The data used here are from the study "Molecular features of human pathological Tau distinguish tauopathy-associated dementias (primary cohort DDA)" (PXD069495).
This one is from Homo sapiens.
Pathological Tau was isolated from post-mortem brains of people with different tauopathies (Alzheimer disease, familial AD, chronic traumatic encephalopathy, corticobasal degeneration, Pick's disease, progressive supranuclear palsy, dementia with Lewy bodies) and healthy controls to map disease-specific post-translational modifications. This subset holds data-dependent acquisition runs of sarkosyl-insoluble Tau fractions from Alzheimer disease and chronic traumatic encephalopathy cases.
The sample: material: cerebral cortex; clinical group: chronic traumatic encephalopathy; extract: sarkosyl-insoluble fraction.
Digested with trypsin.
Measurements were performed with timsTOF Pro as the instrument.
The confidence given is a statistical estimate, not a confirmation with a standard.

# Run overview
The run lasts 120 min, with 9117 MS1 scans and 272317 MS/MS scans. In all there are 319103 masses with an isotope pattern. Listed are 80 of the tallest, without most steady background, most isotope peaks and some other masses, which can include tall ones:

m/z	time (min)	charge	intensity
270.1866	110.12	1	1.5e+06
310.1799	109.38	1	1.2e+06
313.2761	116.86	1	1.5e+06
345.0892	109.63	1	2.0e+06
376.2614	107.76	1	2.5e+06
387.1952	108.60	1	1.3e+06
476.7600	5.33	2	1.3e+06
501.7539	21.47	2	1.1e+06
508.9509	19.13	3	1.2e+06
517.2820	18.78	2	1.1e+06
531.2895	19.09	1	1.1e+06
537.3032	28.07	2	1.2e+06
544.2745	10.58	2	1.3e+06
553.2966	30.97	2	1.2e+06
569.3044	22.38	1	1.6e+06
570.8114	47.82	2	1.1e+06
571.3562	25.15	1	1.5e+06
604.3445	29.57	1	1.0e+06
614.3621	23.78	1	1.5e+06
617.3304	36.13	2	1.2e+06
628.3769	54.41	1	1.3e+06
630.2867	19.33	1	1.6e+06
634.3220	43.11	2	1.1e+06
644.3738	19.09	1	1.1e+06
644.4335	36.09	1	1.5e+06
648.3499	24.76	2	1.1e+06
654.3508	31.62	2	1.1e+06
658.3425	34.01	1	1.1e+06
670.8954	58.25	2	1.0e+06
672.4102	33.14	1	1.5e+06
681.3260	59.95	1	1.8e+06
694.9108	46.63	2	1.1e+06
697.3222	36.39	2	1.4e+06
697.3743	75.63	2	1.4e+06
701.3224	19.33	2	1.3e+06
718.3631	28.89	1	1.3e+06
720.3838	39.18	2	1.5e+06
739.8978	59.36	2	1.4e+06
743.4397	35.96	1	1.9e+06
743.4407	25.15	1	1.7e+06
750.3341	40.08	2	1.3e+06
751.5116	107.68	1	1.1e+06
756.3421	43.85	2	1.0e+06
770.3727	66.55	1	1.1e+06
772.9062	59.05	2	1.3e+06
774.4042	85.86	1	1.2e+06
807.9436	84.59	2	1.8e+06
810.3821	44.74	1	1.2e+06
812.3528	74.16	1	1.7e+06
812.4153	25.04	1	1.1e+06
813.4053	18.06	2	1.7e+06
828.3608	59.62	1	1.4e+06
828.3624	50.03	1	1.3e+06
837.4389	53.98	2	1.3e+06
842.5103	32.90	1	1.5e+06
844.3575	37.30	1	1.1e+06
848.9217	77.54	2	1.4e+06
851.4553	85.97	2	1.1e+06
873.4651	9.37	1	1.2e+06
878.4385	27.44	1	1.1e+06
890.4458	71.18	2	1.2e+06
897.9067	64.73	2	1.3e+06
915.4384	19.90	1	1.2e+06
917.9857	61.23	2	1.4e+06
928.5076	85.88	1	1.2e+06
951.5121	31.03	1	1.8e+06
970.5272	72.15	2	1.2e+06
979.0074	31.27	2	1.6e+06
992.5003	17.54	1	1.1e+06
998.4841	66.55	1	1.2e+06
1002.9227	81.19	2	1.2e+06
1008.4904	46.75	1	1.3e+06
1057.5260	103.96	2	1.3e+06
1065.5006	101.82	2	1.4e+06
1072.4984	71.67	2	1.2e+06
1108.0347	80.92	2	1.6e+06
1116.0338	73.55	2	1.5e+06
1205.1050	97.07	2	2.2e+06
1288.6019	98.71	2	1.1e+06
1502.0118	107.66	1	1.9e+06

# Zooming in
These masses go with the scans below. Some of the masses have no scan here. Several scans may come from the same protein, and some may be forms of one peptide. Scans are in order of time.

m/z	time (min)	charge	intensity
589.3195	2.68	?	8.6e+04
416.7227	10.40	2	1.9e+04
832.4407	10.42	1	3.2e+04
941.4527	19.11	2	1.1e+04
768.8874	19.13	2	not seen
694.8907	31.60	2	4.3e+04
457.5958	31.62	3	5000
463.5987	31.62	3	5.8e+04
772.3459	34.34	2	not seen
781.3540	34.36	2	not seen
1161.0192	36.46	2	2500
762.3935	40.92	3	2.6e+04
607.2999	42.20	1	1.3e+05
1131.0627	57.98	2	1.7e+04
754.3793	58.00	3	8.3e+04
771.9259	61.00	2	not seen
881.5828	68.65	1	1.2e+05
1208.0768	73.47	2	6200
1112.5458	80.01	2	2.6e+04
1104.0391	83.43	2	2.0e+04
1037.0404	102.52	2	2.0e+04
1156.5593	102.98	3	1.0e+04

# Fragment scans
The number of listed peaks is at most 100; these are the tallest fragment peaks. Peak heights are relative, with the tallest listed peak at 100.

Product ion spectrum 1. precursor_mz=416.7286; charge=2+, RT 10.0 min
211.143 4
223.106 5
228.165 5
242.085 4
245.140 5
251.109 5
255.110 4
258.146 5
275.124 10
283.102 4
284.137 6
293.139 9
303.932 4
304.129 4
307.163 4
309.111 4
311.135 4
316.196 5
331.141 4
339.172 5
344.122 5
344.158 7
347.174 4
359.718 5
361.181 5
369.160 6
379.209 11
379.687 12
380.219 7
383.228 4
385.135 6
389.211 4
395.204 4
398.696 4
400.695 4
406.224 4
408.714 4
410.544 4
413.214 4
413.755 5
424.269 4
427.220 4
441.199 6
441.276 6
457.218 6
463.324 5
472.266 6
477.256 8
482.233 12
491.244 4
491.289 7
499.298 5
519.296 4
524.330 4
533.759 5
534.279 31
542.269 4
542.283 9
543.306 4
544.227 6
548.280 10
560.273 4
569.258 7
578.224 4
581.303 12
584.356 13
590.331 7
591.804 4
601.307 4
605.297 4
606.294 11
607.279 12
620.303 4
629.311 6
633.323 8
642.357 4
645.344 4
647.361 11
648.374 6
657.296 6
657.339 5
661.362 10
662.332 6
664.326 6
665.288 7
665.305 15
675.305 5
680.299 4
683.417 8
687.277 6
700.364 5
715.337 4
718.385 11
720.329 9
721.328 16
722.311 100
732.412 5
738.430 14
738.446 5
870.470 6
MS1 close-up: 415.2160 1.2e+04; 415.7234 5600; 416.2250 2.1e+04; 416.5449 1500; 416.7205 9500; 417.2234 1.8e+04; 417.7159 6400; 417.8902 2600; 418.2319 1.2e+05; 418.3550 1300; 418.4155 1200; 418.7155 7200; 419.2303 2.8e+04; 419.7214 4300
Ranking:
* NALGAIHH - 90%
Peaks accounted for: y2 293.139 | y3 406.224 | y4 477.256 | y5 534.279 | y6 647.361 | y7 718.385 | y2-H2O 275.124 | b4-NH3 339.172

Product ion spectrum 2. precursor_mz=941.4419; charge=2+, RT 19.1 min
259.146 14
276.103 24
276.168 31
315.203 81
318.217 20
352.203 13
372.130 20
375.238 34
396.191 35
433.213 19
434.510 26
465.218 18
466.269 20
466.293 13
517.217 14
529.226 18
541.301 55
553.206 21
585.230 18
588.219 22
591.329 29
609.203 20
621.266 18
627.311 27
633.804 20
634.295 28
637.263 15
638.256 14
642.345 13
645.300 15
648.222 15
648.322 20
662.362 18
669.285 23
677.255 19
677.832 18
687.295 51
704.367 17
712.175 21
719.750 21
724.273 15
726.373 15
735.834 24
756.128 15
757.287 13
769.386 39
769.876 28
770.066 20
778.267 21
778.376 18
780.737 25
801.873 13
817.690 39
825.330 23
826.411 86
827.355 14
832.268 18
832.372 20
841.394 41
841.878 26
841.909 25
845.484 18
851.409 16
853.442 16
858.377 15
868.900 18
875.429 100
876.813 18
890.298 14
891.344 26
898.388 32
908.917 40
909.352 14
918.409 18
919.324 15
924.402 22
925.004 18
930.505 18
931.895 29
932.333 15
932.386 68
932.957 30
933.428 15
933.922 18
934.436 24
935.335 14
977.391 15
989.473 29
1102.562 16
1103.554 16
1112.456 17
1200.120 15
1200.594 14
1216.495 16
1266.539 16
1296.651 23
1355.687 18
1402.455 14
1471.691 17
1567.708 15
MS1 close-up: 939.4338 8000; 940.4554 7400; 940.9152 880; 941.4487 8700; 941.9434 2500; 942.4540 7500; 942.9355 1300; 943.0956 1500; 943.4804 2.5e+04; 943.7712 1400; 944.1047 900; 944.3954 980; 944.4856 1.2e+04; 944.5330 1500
Ranking:
* GC[+71.0371]NPSGHTQSVTTPEPAK - 90%
Peaks accounted for: y3 315.203 | y5 541.301 | y6 642.345 | y12 2+ 648.322 | b7 724.273 | b8 825.330 | b15 1567.708 | y7-NH3 726.373

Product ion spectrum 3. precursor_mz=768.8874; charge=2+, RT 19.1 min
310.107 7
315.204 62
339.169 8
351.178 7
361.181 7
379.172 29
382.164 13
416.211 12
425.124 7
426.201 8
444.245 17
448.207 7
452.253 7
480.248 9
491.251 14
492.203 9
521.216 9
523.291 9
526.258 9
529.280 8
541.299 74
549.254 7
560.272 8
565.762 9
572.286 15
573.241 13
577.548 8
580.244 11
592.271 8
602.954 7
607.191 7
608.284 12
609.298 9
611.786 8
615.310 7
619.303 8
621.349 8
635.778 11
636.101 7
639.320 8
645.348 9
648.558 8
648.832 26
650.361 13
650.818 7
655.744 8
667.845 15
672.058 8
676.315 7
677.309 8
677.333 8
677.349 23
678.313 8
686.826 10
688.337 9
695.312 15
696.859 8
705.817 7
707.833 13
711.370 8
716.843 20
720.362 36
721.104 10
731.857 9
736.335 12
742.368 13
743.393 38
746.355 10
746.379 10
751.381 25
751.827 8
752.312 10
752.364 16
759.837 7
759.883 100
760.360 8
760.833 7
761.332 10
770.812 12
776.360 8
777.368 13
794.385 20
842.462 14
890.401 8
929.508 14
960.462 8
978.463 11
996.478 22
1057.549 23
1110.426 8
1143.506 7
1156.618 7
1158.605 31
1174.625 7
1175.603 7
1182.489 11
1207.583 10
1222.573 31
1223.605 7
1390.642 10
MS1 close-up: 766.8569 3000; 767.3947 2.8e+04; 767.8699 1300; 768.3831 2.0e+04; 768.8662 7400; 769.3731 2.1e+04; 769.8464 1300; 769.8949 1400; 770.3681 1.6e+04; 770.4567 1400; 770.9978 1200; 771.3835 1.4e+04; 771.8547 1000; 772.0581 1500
Compared with scan 2, this peptide measures about 345.11 Da lighter. The peaks in common include scan 2's y3 and y5. Moved by the same mass: that scan's b7 to 379.172 (b4 here), b15 to 1222.573 (b12 here).
Ranking:
* PSGHTQSVTTPEPAK - 99%
Peaks accounted for: y3 315.204 | y4 444.245 | y5 541.299 | y7 743.393 | y8 842.462 | y9 929.508 | y10 1057.549 | y10 2+ 529.280 | y11 1158.605 | y14 2+ 720.362 | b4 379.172 | b6 608.284 | b7 695.312 | b8 794.385 | b10 996.478 | b12 1222.573 | b12 2+ 611.786 | b14 1390.642 | y5-H2O 523.291 | y12-H2O 2+ 639.320 | y13-H2O 2+ 667.845 | b7-H2O 677.309 | b8-H2O 776.360 | b10-H2O 978.463 | b14-H2O 2+ 686.826 | a4 351.178 | parent-H2O 2+ 759.883 | internal TQSV 416.211

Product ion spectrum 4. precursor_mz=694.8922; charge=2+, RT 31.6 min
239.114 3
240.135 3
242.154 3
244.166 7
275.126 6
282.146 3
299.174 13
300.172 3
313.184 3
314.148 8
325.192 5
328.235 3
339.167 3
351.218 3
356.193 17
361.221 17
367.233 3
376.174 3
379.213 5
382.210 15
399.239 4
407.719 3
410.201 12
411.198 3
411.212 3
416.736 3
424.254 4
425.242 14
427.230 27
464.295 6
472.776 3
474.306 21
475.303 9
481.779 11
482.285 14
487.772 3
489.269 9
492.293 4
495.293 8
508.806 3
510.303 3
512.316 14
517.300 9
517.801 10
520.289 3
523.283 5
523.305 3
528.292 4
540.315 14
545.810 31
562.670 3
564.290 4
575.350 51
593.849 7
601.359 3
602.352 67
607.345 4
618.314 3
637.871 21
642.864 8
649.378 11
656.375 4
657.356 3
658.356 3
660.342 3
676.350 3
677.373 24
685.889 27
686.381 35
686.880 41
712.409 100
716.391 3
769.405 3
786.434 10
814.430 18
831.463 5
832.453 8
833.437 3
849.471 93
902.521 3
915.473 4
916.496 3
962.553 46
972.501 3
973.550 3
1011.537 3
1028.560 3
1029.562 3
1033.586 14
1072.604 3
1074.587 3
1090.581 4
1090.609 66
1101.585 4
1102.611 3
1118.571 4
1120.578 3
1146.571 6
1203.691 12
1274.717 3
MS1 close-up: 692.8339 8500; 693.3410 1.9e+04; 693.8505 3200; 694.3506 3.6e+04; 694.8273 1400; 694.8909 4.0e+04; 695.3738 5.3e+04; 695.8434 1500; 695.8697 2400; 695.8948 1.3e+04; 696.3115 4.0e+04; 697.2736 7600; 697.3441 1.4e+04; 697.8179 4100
Relative to scan 1, this peptide measures about 556.33 Da heavier. Shifted by that mass: scan 1's y2 to 849.471 (y7 here), y3 to 962.553 (y8 here), y4 to 1033.586 (y9 here), y5 to 1090.609 (y10 here), y6 to 1203.691 (y11 here).
Ranking:
* NALGAIHHTISVR - 99%
Peaks accounted for: y3 361.221 | y4 474.306 | y5 575.350 | y6 712.409 | y7 849.471 | y7 2+ 425.242 | y8 962.553 | y8 2+ 481.779 | y9 1033.586 | y9 2+ 517.300 | y10 1090.609 | y10 2+ 545.810 | y11 1203.691 | y11 2+ 602.352 | y12 1274.717 | y12 2+ 637.871 | b3 299.174 | b4 356.193 | b5 427.230 | b6 540.315 | b7 677.373 | b8 814.430 | b8 2+ 407.719 | b9 915.473 | b10 1028.560 | y7-H2O 831.463 | y7-NH3 832.453 | y8-H2O 2+ 472.776 | y10-H2O 1072.604 | b3-NH3 282.146 | b4-NH3 339.167 | b5-NH3 410.201 | b6-NH3 523.283 | b7-NH3 660.342 | b10-NH3 1011.537 | a6 512.316 | a7 649.378 | a8 786.434 | parent-H2O 2+ 685.889 | parent-NH3 2+ 686.381 | internal HT 239.114 | internal HH 275.126 | internal ALGA 313.184 | internal HHT 376.174 | y9 2+ 13C 517.801 | parent-NH3 2+ 13C 686.880 | b10 13C 1029.562

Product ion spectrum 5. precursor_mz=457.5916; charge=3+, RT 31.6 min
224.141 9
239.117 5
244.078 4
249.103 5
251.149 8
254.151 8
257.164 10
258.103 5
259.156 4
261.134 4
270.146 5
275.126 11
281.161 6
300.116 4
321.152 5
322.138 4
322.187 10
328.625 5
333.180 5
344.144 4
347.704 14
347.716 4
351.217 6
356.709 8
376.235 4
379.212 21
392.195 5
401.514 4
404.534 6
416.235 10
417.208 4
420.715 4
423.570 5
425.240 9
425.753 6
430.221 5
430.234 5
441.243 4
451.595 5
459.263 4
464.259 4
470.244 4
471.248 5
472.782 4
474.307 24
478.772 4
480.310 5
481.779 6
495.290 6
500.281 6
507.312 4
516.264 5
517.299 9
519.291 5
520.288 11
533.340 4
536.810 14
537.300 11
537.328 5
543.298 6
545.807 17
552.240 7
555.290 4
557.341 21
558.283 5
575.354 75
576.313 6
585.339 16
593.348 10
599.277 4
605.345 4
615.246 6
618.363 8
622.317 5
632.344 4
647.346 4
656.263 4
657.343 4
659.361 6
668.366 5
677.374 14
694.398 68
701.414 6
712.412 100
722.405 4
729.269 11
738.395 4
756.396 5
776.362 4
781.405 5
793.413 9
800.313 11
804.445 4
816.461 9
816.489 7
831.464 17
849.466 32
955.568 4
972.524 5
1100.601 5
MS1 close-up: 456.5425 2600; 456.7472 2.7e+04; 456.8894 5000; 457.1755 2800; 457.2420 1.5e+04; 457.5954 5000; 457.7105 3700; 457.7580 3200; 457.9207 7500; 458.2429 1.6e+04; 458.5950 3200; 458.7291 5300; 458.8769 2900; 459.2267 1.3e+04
Ranking: not identified

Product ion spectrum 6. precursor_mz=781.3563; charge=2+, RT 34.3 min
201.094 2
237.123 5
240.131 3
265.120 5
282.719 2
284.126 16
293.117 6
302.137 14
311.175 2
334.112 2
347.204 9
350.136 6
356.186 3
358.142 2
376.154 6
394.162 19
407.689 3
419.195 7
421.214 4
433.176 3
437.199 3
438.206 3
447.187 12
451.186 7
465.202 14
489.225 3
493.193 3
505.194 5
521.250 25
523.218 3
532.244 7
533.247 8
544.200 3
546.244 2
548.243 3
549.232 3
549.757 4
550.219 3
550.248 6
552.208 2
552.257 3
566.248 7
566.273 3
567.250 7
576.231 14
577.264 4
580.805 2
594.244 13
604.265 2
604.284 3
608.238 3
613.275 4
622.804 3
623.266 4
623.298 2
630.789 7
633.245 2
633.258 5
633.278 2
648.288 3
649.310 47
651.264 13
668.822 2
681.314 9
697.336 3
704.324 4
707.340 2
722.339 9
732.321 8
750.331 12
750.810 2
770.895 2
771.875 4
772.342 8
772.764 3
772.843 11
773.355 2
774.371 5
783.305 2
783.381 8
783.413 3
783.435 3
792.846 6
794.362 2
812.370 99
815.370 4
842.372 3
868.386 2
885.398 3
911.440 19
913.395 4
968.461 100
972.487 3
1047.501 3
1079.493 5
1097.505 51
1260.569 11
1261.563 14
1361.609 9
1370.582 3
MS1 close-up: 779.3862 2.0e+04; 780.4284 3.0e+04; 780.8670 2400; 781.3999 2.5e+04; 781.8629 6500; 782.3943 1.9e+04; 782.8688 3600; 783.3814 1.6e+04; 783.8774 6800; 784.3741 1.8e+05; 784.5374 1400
Ranking:
* AETYEGVYQC[+71.0371]TAR - 99%
Peaks accounted for: y3 347.204 | y4 521.250 | y5 649.310 | y6 812.370 | y7 911.440 | y8 968.461 | y9 1097.505 | y10 1260.569 | y10 2+ 630.789 | y11 1361.609 | y11 2+ 681.314 | b3 302.137 | b4 465.202 | b5 594.244 | b6 651.264 | b7 750.331 | b8 913.395 | y6-H2O 794.362 | y9-H2O 1079.493 | b3-H2O 284.126 | b4-H2O 447.187 | b5-H2O 576.231 | b6-H2O 633.245 | b7-H2O 732.321 | a5 566.248 | a6 623.266 | a7 722.339 | a8 885.398 | parent-H2O 2+ 772.342 | parent-NH3 2+ 772.843 | internal TY-CO 237.123 | internal TY 265.120 | internal YEG 350.136 | internal ETY-H2O 376.154 | internal ETY 394.162 | internal TYEG 451.186 | y10 13C 1261.563

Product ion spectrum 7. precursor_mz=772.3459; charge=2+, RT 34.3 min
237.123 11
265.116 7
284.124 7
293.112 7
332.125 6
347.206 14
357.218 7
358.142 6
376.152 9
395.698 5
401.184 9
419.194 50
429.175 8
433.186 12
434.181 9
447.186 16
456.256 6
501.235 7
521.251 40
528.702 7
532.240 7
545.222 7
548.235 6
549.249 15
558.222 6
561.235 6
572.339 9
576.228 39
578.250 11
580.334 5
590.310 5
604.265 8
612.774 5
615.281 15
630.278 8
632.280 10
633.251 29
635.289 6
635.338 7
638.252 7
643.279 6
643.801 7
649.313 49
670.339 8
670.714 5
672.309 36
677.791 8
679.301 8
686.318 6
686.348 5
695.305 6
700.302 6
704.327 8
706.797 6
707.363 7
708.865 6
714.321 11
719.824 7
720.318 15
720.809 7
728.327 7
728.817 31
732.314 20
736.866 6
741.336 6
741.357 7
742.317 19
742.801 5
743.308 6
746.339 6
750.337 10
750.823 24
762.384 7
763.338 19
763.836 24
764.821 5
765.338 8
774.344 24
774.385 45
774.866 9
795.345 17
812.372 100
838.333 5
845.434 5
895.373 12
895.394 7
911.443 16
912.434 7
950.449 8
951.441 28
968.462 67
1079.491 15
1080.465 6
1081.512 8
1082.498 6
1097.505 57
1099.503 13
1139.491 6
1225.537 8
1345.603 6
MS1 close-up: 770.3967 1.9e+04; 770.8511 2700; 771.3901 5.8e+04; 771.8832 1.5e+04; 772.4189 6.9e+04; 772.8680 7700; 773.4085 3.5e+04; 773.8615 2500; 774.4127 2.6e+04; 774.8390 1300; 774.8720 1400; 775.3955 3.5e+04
Against scan 6, the neutral mass is about 18.02 Da lighter. Shared peaks include scan 6's y3, y4, y5, y6, y7, y8 and y9. Shifted by that mass: that scan's b3 to 284.124, b4 to 447.186, b5 to 576.228, b6 to 633.251, b7 to 732.314.
Ranking:
* AET[-18.0106]YEGVYQC[+71.0371]TAR - 75%
* AE[-18.0106]TYEGVYQC[+71.0371]TAR - 10%
Positional isomers that this scan does not fully resolve.
Peaks accounted for under the best match: y3 347.206 | y4 521.251 | y5 649.313 | y6 812.372 | y7 911.443 | y8 968.462 | y9 1097.505 | y9 2+ 549.249 | y11 2+ 672.309 | b3 284.124 | b4 447.186 | b5 576.228 | b6 633.251 | b7 732.314 | b8 895.373 | y5-NH3 632.280 | y6-NH3 795.345 | y8-H2O 950.449 | y8-NH3 951.441 | y9-H2O 1079.491 | y9-NH3 1080.465 | y12-NH3 2+ 728.327 | b4-H2O 429.175 | b5-H2O 558.222 | b7-H2O 714.321 | a4 419.194 | a5 548.235 | a7 704.327 | parent-H2O 2+ 763.338 | parent-NH3 2+ 763.836 | internal YE-CO 265.116 | internal YE 293.112 | internal ET[-18.0106]Y-H2O 358.142 | internal ET[-18.0106]Y 376.152

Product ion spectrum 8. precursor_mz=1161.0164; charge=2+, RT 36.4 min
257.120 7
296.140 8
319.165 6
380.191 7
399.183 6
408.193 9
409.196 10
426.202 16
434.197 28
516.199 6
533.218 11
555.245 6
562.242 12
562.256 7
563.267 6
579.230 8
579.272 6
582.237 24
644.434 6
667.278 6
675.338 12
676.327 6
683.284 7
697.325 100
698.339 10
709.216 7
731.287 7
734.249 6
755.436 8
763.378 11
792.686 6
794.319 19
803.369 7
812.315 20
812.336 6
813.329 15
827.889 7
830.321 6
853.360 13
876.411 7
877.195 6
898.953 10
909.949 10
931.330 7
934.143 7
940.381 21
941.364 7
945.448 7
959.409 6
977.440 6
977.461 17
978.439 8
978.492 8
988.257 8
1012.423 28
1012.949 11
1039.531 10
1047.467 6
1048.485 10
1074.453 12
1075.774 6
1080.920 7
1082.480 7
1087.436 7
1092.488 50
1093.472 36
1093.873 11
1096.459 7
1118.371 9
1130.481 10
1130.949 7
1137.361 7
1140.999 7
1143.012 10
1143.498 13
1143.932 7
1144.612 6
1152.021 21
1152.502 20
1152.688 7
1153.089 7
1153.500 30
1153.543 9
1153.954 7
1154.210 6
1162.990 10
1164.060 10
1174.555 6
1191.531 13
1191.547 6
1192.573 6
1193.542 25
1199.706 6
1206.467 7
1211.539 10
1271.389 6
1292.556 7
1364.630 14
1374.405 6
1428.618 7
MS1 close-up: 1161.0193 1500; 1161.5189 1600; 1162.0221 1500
Ranking:
* EPAQC[+71.0371]TEQATVDTNSLQN[+0.9840]GDK - 95%
Peaks accounted for: y3 319.165 | y4 434.197 | y5 562.242 | y6 675.338 | y8 876.411 | y9 977.461 | y10 1092.488 | y11 1191.547 | b4 426.202 | b10 1130.481 | b4-H2O 408.193 | b5-H2O 582.237 | b6-H2O 683.284 | b7-H2O 812.315 | b7-NH3 813.329 | b8-H2O 940.381 | b8-NH3 941.364 | b9-NH3 1012.423 | b11-H2O 1211.539 | b13-NH3 1428.618 | parent-H2O 2+ 1152.021 | parent-NH3 2+ 1152.502

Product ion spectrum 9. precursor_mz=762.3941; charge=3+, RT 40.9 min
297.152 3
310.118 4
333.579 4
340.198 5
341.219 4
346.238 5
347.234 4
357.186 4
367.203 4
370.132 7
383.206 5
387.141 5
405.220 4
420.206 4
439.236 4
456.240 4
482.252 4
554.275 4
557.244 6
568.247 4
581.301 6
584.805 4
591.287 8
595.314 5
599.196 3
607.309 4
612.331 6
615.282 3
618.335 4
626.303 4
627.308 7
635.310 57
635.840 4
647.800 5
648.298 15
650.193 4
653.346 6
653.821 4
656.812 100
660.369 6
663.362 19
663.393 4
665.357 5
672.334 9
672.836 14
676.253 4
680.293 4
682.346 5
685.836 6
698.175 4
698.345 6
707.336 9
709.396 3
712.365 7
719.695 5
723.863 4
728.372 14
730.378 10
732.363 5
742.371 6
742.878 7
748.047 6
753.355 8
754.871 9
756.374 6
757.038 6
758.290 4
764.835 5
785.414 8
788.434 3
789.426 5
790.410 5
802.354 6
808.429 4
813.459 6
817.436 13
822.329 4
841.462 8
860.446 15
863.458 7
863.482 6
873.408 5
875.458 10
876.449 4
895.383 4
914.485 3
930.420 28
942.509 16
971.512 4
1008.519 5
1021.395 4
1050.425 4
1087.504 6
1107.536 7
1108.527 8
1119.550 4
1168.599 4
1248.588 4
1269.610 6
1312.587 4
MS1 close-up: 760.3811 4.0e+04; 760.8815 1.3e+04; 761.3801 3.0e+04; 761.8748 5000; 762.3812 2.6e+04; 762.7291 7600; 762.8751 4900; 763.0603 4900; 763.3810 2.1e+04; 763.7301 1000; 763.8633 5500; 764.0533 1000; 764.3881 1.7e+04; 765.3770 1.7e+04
Ranking:
* ERPPTFLTPEGNASNKEELR - 90%
Peaks accounted for: y6 788.434 | y7 875.458 | y12 2+ 672.334 | b3 383.206 | b5 581.301 | b6 728.372 | b7 841.462 | b8 942.509 | b10 1168.599 | b10 2+ 584.805 | y11-NH3 2+ 615.282 | a7 813.459 | parent-H2O 3+ 756.374 | y12 2+ 13C 672.836

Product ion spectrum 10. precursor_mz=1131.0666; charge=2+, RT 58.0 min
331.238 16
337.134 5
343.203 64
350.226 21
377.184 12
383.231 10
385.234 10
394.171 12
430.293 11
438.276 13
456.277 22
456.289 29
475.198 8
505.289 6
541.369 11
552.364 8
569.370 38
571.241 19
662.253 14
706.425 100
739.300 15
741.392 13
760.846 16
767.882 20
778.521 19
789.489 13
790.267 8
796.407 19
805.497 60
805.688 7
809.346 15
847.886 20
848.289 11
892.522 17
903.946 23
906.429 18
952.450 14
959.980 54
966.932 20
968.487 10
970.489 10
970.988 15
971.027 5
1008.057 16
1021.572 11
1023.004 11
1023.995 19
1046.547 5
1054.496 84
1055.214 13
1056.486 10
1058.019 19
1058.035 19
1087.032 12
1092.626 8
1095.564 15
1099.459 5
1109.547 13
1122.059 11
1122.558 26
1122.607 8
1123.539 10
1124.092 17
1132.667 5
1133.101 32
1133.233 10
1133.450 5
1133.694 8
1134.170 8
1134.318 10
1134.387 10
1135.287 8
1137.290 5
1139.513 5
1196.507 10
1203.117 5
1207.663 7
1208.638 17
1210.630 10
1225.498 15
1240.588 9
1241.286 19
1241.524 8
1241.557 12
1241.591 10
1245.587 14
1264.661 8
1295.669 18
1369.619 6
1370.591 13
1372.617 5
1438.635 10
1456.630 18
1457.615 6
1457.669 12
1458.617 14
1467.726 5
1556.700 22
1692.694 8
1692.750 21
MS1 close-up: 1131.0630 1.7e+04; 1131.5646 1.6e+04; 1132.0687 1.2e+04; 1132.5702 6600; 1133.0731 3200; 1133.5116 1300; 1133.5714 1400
Ranking:
* TLQIIHVSEADSGNYQC[+71.0371]IAK - 99%
Peaks accounted for: y3 331.238 | y4 505.289 | y6 796.407 | y9 1054.496 | y11 1240.588 | y12 1369.619 | y13 1456.630 | y15 1692.750 | y17 2+ 959.980 | y18 2+ 1023.995 | b3 343.203 | b4 456.277 | b5 569.370 | b6 706.425 | b7 805.497 | b8 892.522 | b9 1021.572 | b10 1092.626 | b11 1207.663 | b19 2+ 1058.019 | y13-H2O 1438.635 | b4-H2O 438.276 | parent-H2O 2+ 1122.059 | parent-NH3 2+ 1122.558

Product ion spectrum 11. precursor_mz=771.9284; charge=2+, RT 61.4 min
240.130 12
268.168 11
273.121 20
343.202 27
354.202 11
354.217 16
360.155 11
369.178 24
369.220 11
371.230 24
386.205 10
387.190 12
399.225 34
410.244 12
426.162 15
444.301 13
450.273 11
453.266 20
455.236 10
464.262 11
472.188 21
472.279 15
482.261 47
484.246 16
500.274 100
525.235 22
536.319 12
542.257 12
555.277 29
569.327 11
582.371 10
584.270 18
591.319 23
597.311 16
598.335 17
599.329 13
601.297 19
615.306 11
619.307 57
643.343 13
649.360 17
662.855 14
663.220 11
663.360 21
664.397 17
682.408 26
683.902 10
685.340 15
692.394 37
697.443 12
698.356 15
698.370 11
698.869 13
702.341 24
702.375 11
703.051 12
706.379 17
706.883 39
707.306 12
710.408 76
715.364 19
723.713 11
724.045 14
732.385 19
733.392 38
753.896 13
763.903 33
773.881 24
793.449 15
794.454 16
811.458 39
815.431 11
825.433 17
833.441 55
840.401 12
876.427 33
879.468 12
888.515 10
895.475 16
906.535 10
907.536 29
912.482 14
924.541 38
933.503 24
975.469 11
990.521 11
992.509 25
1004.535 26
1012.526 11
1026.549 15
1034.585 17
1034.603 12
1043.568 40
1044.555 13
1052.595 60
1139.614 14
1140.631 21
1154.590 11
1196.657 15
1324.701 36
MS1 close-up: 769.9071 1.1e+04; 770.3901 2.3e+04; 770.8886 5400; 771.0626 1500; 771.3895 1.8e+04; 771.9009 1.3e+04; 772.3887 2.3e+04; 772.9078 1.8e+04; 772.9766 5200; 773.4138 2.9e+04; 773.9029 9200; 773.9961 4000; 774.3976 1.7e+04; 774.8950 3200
Ranking:
* EKLEPITLQSGQSL - 99%
Peaks accounted for: y6 619.307 | y7 732.385 | y8 833.441 | y10 1043.568 | b3 371.230 | b4 500.274 | b6 710.408 | b7 811.458 | b8 924.541 | b9 1052.595 | b10 1139.614 | b11 1196.657 | b12 1324.701 | b12 2+ 662.855 | b13 2+ 706.379 | y4-H2O 386.205 | y4-NH3 387.190 | y6-H2O 601.297 | y7-NH3 715.364 | y8-H2O 815.431 | y10-NH3 1026.549 | y11-H2O 1154.590 | b2-H2O 240.130 | b3-NH3 354.202 | b4-H2O 482.261 | b6-H2O 692.394 | b7-H2O 793.449 | b8-H2O 906.535 | b9-H2O 1034.585 | a4 472.279 | internal QSG 273.121 | b12 2+ 13C 663.360

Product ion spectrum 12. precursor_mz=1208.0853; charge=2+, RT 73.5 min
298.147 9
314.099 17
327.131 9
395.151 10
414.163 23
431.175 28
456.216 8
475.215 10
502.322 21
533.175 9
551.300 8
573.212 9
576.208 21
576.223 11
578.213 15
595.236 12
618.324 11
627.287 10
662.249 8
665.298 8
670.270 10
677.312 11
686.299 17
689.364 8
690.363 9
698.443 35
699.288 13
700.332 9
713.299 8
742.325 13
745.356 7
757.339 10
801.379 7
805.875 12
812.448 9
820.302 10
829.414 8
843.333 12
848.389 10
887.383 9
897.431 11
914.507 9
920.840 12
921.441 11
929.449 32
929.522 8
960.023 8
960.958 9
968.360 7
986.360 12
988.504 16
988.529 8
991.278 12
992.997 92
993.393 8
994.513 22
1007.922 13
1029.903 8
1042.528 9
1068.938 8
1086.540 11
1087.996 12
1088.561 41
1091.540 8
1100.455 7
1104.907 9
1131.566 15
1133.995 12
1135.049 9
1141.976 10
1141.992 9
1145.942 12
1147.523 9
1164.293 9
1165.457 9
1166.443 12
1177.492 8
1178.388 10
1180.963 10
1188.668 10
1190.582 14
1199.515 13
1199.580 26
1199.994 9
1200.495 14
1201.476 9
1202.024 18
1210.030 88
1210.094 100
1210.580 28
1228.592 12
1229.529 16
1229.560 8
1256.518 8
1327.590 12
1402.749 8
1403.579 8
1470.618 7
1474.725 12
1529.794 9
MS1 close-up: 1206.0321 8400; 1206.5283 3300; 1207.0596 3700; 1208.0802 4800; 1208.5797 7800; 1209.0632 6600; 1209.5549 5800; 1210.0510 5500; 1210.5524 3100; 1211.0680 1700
Ranking:
* EDSVPTGAEENVVC[+71.0371]ESPVEIIK - 90%
Peaks accounted for: y4 502.322 | y6 698.443 | y8 914.507 | y9 1088.561 | y13 1529.794 | y18 2+ 992.997 | y19 2+ 1042.528 | b4 431.175 | b7 686.299 | b8 757.339 | b13 1327.590 | y21-NH3 2+ 1135.049 | b3-H2O 314.099

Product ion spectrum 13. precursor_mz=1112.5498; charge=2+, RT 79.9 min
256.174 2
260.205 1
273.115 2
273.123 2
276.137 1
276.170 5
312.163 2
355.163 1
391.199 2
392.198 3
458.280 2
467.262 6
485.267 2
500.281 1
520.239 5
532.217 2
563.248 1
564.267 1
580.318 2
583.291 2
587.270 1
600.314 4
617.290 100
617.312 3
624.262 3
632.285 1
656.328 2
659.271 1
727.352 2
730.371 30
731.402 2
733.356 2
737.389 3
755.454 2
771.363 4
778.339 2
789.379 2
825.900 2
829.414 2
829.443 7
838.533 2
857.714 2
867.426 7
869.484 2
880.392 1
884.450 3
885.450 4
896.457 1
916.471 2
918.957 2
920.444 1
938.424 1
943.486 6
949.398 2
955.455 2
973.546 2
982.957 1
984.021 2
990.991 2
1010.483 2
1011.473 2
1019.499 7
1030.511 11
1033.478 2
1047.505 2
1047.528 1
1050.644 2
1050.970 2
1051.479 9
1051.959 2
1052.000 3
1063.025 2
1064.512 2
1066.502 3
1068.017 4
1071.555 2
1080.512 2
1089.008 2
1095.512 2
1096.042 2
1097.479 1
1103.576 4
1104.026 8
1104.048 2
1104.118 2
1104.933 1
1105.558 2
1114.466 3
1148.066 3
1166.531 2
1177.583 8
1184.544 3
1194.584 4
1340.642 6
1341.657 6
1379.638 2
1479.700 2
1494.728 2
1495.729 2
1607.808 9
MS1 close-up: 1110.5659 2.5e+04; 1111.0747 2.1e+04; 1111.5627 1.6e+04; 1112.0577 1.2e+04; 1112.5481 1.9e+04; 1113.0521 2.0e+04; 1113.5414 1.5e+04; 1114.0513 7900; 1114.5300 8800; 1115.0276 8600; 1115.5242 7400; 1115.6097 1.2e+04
Ranking:
* VSQGLNGDLYFSNVLPEDTR - 99%
Peaks accounted for: y2 276.170 | y3 391.199 | y4 520.239 | y5 617.290 | y6 730.371 | y7 829.443 | y8 943.486 | y9 1030.511 | y10 1177.583 | y11 1340.642 | y17 2+ 955.455 | y18 2+ 1019.499 | y19 2+ 1063.025 | b5 485.267 | b7 656.328 | b8 771.363 | b9 884.450 | b10 1047.505 | b11 1194.584 | b14 1494.728 | b15 1607.808 | y18-H2O 2+ 1010.483 | b4-NH3 355.163 | b5-H2O 467.262 | b9-NH3 867.426 | parent-NH3 2+ 1104.026 | y11 13C 1341.657 | b14 13C 1495.729

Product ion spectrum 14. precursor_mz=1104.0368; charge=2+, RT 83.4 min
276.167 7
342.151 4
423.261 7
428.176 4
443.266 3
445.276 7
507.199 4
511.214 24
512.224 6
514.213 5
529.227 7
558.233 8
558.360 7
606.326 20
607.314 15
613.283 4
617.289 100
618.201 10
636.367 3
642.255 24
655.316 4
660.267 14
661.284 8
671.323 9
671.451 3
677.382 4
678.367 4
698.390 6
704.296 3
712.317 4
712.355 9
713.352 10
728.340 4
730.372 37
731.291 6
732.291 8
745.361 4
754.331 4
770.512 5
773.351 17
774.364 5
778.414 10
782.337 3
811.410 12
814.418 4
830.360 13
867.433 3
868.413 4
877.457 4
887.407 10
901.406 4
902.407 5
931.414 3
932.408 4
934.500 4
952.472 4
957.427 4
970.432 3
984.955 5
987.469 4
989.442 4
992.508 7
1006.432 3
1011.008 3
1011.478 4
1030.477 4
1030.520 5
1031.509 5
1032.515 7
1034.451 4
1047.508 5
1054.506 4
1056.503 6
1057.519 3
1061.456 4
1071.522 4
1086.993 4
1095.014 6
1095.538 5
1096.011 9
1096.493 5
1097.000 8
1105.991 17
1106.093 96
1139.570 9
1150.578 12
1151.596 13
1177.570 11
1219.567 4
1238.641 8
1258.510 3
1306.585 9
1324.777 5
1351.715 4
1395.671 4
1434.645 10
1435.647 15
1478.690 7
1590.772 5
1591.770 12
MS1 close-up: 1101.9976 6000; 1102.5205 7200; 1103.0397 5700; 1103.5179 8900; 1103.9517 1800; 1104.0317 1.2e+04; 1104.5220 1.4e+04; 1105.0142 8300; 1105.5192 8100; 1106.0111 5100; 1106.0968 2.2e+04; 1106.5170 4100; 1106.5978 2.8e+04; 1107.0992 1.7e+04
Ranking:
* VSQGLN[-17.0265]GDLYFSNVLPEDTR - 15%
* VSQ[-17.0265]GLNGDLYFSNVLPEDTR - 15%
* another sequence or form - 70%
Positional isomers that this scan does not fully resolve.
Peaks accounted for under the best match: y2 276.167 | y5 617.289 | y6 730.372 | y9 1030.520 | y19 2+ 1054.506 | b8 754.331 | b9 867.433 | b10 1030.477 | b11 1177.570 | b15 1590.772 | y6-H2O 712.355 | y6-NH3 713.352 | parent-H2O 2+ 1095.014 | parent-NH3 2+ 1095.538

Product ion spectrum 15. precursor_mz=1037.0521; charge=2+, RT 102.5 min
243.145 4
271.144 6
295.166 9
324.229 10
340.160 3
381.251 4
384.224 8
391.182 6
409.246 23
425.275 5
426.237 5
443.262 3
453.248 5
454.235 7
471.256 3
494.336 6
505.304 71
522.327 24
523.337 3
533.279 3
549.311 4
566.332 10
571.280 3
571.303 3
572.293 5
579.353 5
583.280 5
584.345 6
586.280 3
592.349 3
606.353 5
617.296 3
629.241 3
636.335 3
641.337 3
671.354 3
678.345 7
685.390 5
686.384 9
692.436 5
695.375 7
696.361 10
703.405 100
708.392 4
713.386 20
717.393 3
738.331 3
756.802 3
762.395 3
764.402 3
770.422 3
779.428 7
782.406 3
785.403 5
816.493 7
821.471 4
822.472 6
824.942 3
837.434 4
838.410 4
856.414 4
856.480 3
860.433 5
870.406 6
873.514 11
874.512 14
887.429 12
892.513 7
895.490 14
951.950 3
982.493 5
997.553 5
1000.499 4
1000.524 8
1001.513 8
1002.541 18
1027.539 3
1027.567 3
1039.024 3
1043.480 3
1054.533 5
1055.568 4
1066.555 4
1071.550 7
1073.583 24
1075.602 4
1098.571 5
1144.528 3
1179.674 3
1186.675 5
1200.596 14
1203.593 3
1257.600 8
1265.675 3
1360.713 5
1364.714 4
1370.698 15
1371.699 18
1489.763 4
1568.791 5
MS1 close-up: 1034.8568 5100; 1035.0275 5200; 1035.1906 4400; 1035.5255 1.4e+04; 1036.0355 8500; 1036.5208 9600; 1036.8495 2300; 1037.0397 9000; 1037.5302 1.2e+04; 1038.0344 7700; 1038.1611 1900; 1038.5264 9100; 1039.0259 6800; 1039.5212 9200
Ranking:
* GNVLSLEC[+71.0371]IAEGLPTPIIY - 99%
Peaks accounted for: y2 295.166 | y4 505.304 | y5 606.353 | y6 703.405 | y7 816.493 | y8 873.514 | y9 1002.541 | y10 1073.583 | y11 1186.675 | y12 1360.713 | y13 1489.763 | b3 271.144 | b4 384.224 | b5 471.256 | b6 584.345 | b7 713.386 | b8 887.429 | b9 1000.524 | b10 1071.550 | b11 1200.596 | b12 1257.600 | b13 1370.698 | b15 1568.791 | y6-H2O 685.390 | y10-H2O 1055.568 | b5-H2O 453.248 | b5-NH3 454.235 | b6-H2O 566.332 | b7-H2O 695.375 | b7-NH3 696.361 | b8-NH3 870.406 | b9-H2O 982.493 | b10-NH3 1054.533 | a3 243.145 | a5 443.262 | internal PII 324.229 | internal LPTP 409.246 | internal TPII 425.275 | internal PTPII 522.327 | b13 13C 1371.699

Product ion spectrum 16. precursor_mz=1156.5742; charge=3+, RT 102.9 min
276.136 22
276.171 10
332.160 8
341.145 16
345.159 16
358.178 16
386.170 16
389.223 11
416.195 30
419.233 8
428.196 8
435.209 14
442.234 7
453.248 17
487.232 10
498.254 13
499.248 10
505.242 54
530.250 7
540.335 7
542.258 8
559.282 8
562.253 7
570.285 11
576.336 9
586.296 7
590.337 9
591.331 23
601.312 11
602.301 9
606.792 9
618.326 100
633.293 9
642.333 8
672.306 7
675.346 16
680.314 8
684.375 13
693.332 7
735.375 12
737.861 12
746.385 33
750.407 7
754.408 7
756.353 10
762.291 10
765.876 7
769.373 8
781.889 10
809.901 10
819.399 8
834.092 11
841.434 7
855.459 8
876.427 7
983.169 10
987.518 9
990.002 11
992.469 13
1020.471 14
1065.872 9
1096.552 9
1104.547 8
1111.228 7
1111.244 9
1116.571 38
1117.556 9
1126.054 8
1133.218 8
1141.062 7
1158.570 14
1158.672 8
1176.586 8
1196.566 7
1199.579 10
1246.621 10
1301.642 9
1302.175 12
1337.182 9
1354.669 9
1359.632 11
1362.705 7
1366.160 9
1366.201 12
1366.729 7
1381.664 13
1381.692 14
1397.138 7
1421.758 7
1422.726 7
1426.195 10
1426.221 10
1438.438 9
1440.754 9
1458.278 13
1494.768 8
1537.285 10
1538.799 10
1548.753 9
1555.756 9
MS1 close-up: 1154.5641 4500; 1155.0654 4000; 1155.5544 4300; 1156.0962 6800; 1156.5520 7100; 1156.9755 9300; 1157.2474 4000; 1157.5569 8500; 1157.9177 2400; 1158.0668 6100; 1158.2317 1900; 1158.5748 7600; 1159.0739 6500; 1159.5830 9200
Ranking:
* FQSAAIGALQEASEAYLVGLFEDTNLC[+71.0371]AIH[+15.9949]AK - 30%
* another sequence or form - 70%
Peaks accounted for: y14 2+ 809.901 | y20 2+ 1141.062 | y21 2+ 1176.586 | b2 276.136 | b5 505.242 | b6 618.326 | b7 675.346 | b8 746.385 | b11 1116.571 | b3-H2O 345.159 | b4-H2O 416.195 | b5-H2O 487.232 | internal ALQE 442.234

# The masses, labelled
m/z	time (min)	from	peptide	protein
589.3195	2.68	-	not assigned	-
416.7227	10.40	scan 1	NALGAIHH	NRCAM
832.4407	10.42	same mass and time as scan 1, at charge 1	NALGAIHH	NRCAM
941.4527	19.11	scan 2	GC[+71.0371]NPSGHTQSVTTPEPAK	BCAS1
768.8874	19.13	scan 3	PSGHTQSVTTPEPAK	BCAS1
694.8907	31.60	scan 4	NALGAIHHTISVR	NRCAM
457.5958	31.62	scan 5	not assigned	-
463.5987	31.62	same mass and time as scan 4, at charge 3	NALGAIHHTISVR	NRCAM
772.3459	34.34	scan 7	AET[-18.0106]YEGVYQC[+71.0371]TAR (site uncertain)	NRCAM
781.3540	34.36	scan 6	AETYEGVYQC[+71.0371]TAR	NRCAM
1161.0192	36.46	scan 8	EPAQC[+71.0371]TEQATVDTNSLQN[+0.9840]GDK	BCAS1
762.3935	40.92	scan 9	ERPPTFLTPEGNASNKEELR	NRCAM
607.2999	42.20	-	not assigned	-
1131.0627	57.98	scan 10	TLQIIHVSEADSGNYQC[+71.0371]IAK	NRCAM
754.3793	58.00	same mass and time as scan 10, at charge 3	TLQIIHVSEADSGNYQC[+71.0371]IAK	NRCAM
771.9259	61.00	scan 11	EKLEPITLQSGQSL	NRCAM
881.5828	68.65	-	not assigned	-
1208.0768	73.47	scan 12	EDSVPTGAEENVVC[+71.0371]ESPVEIIK	BCAS1
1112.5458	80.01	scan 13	VSQGLNGDLYFSNVLPEDTR	NRCAM
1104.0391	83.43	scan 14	VSQGLN[-17.0265]GDLYFSNVLPEDTR (only a guess)	NRCAM, if the peptide is right
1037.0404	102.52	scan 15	GNVLSLEC[+71.0371]IAEGLPTPIIY	NRCAM
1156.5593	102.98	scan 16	FQSAAIGALQEASEAYLVGLFEDTNLC[+71.0371]AIH[+15.9949]AK (only a guess)	H3-3A, if the peptide is right

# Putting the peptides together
- Scans 1, 4, 6, 7, 9, 10, 11, 13 and 15: 8 peptides of Neuronal cell adhesion molecule (NRCAM, Q92823). These scans cover residues 114-126, 150-163, 194-213, 265-303 and 324-356 of its 1304 residues. Scan 14 may belong here too.
- Scans 2, 3, 8 and 12: 4 peptides of Breast carcinoma-amplified sequence 1 (BCAS1, O75363). These scans cover residues 342-359, 384-405 and 521-541 of its 584 residues.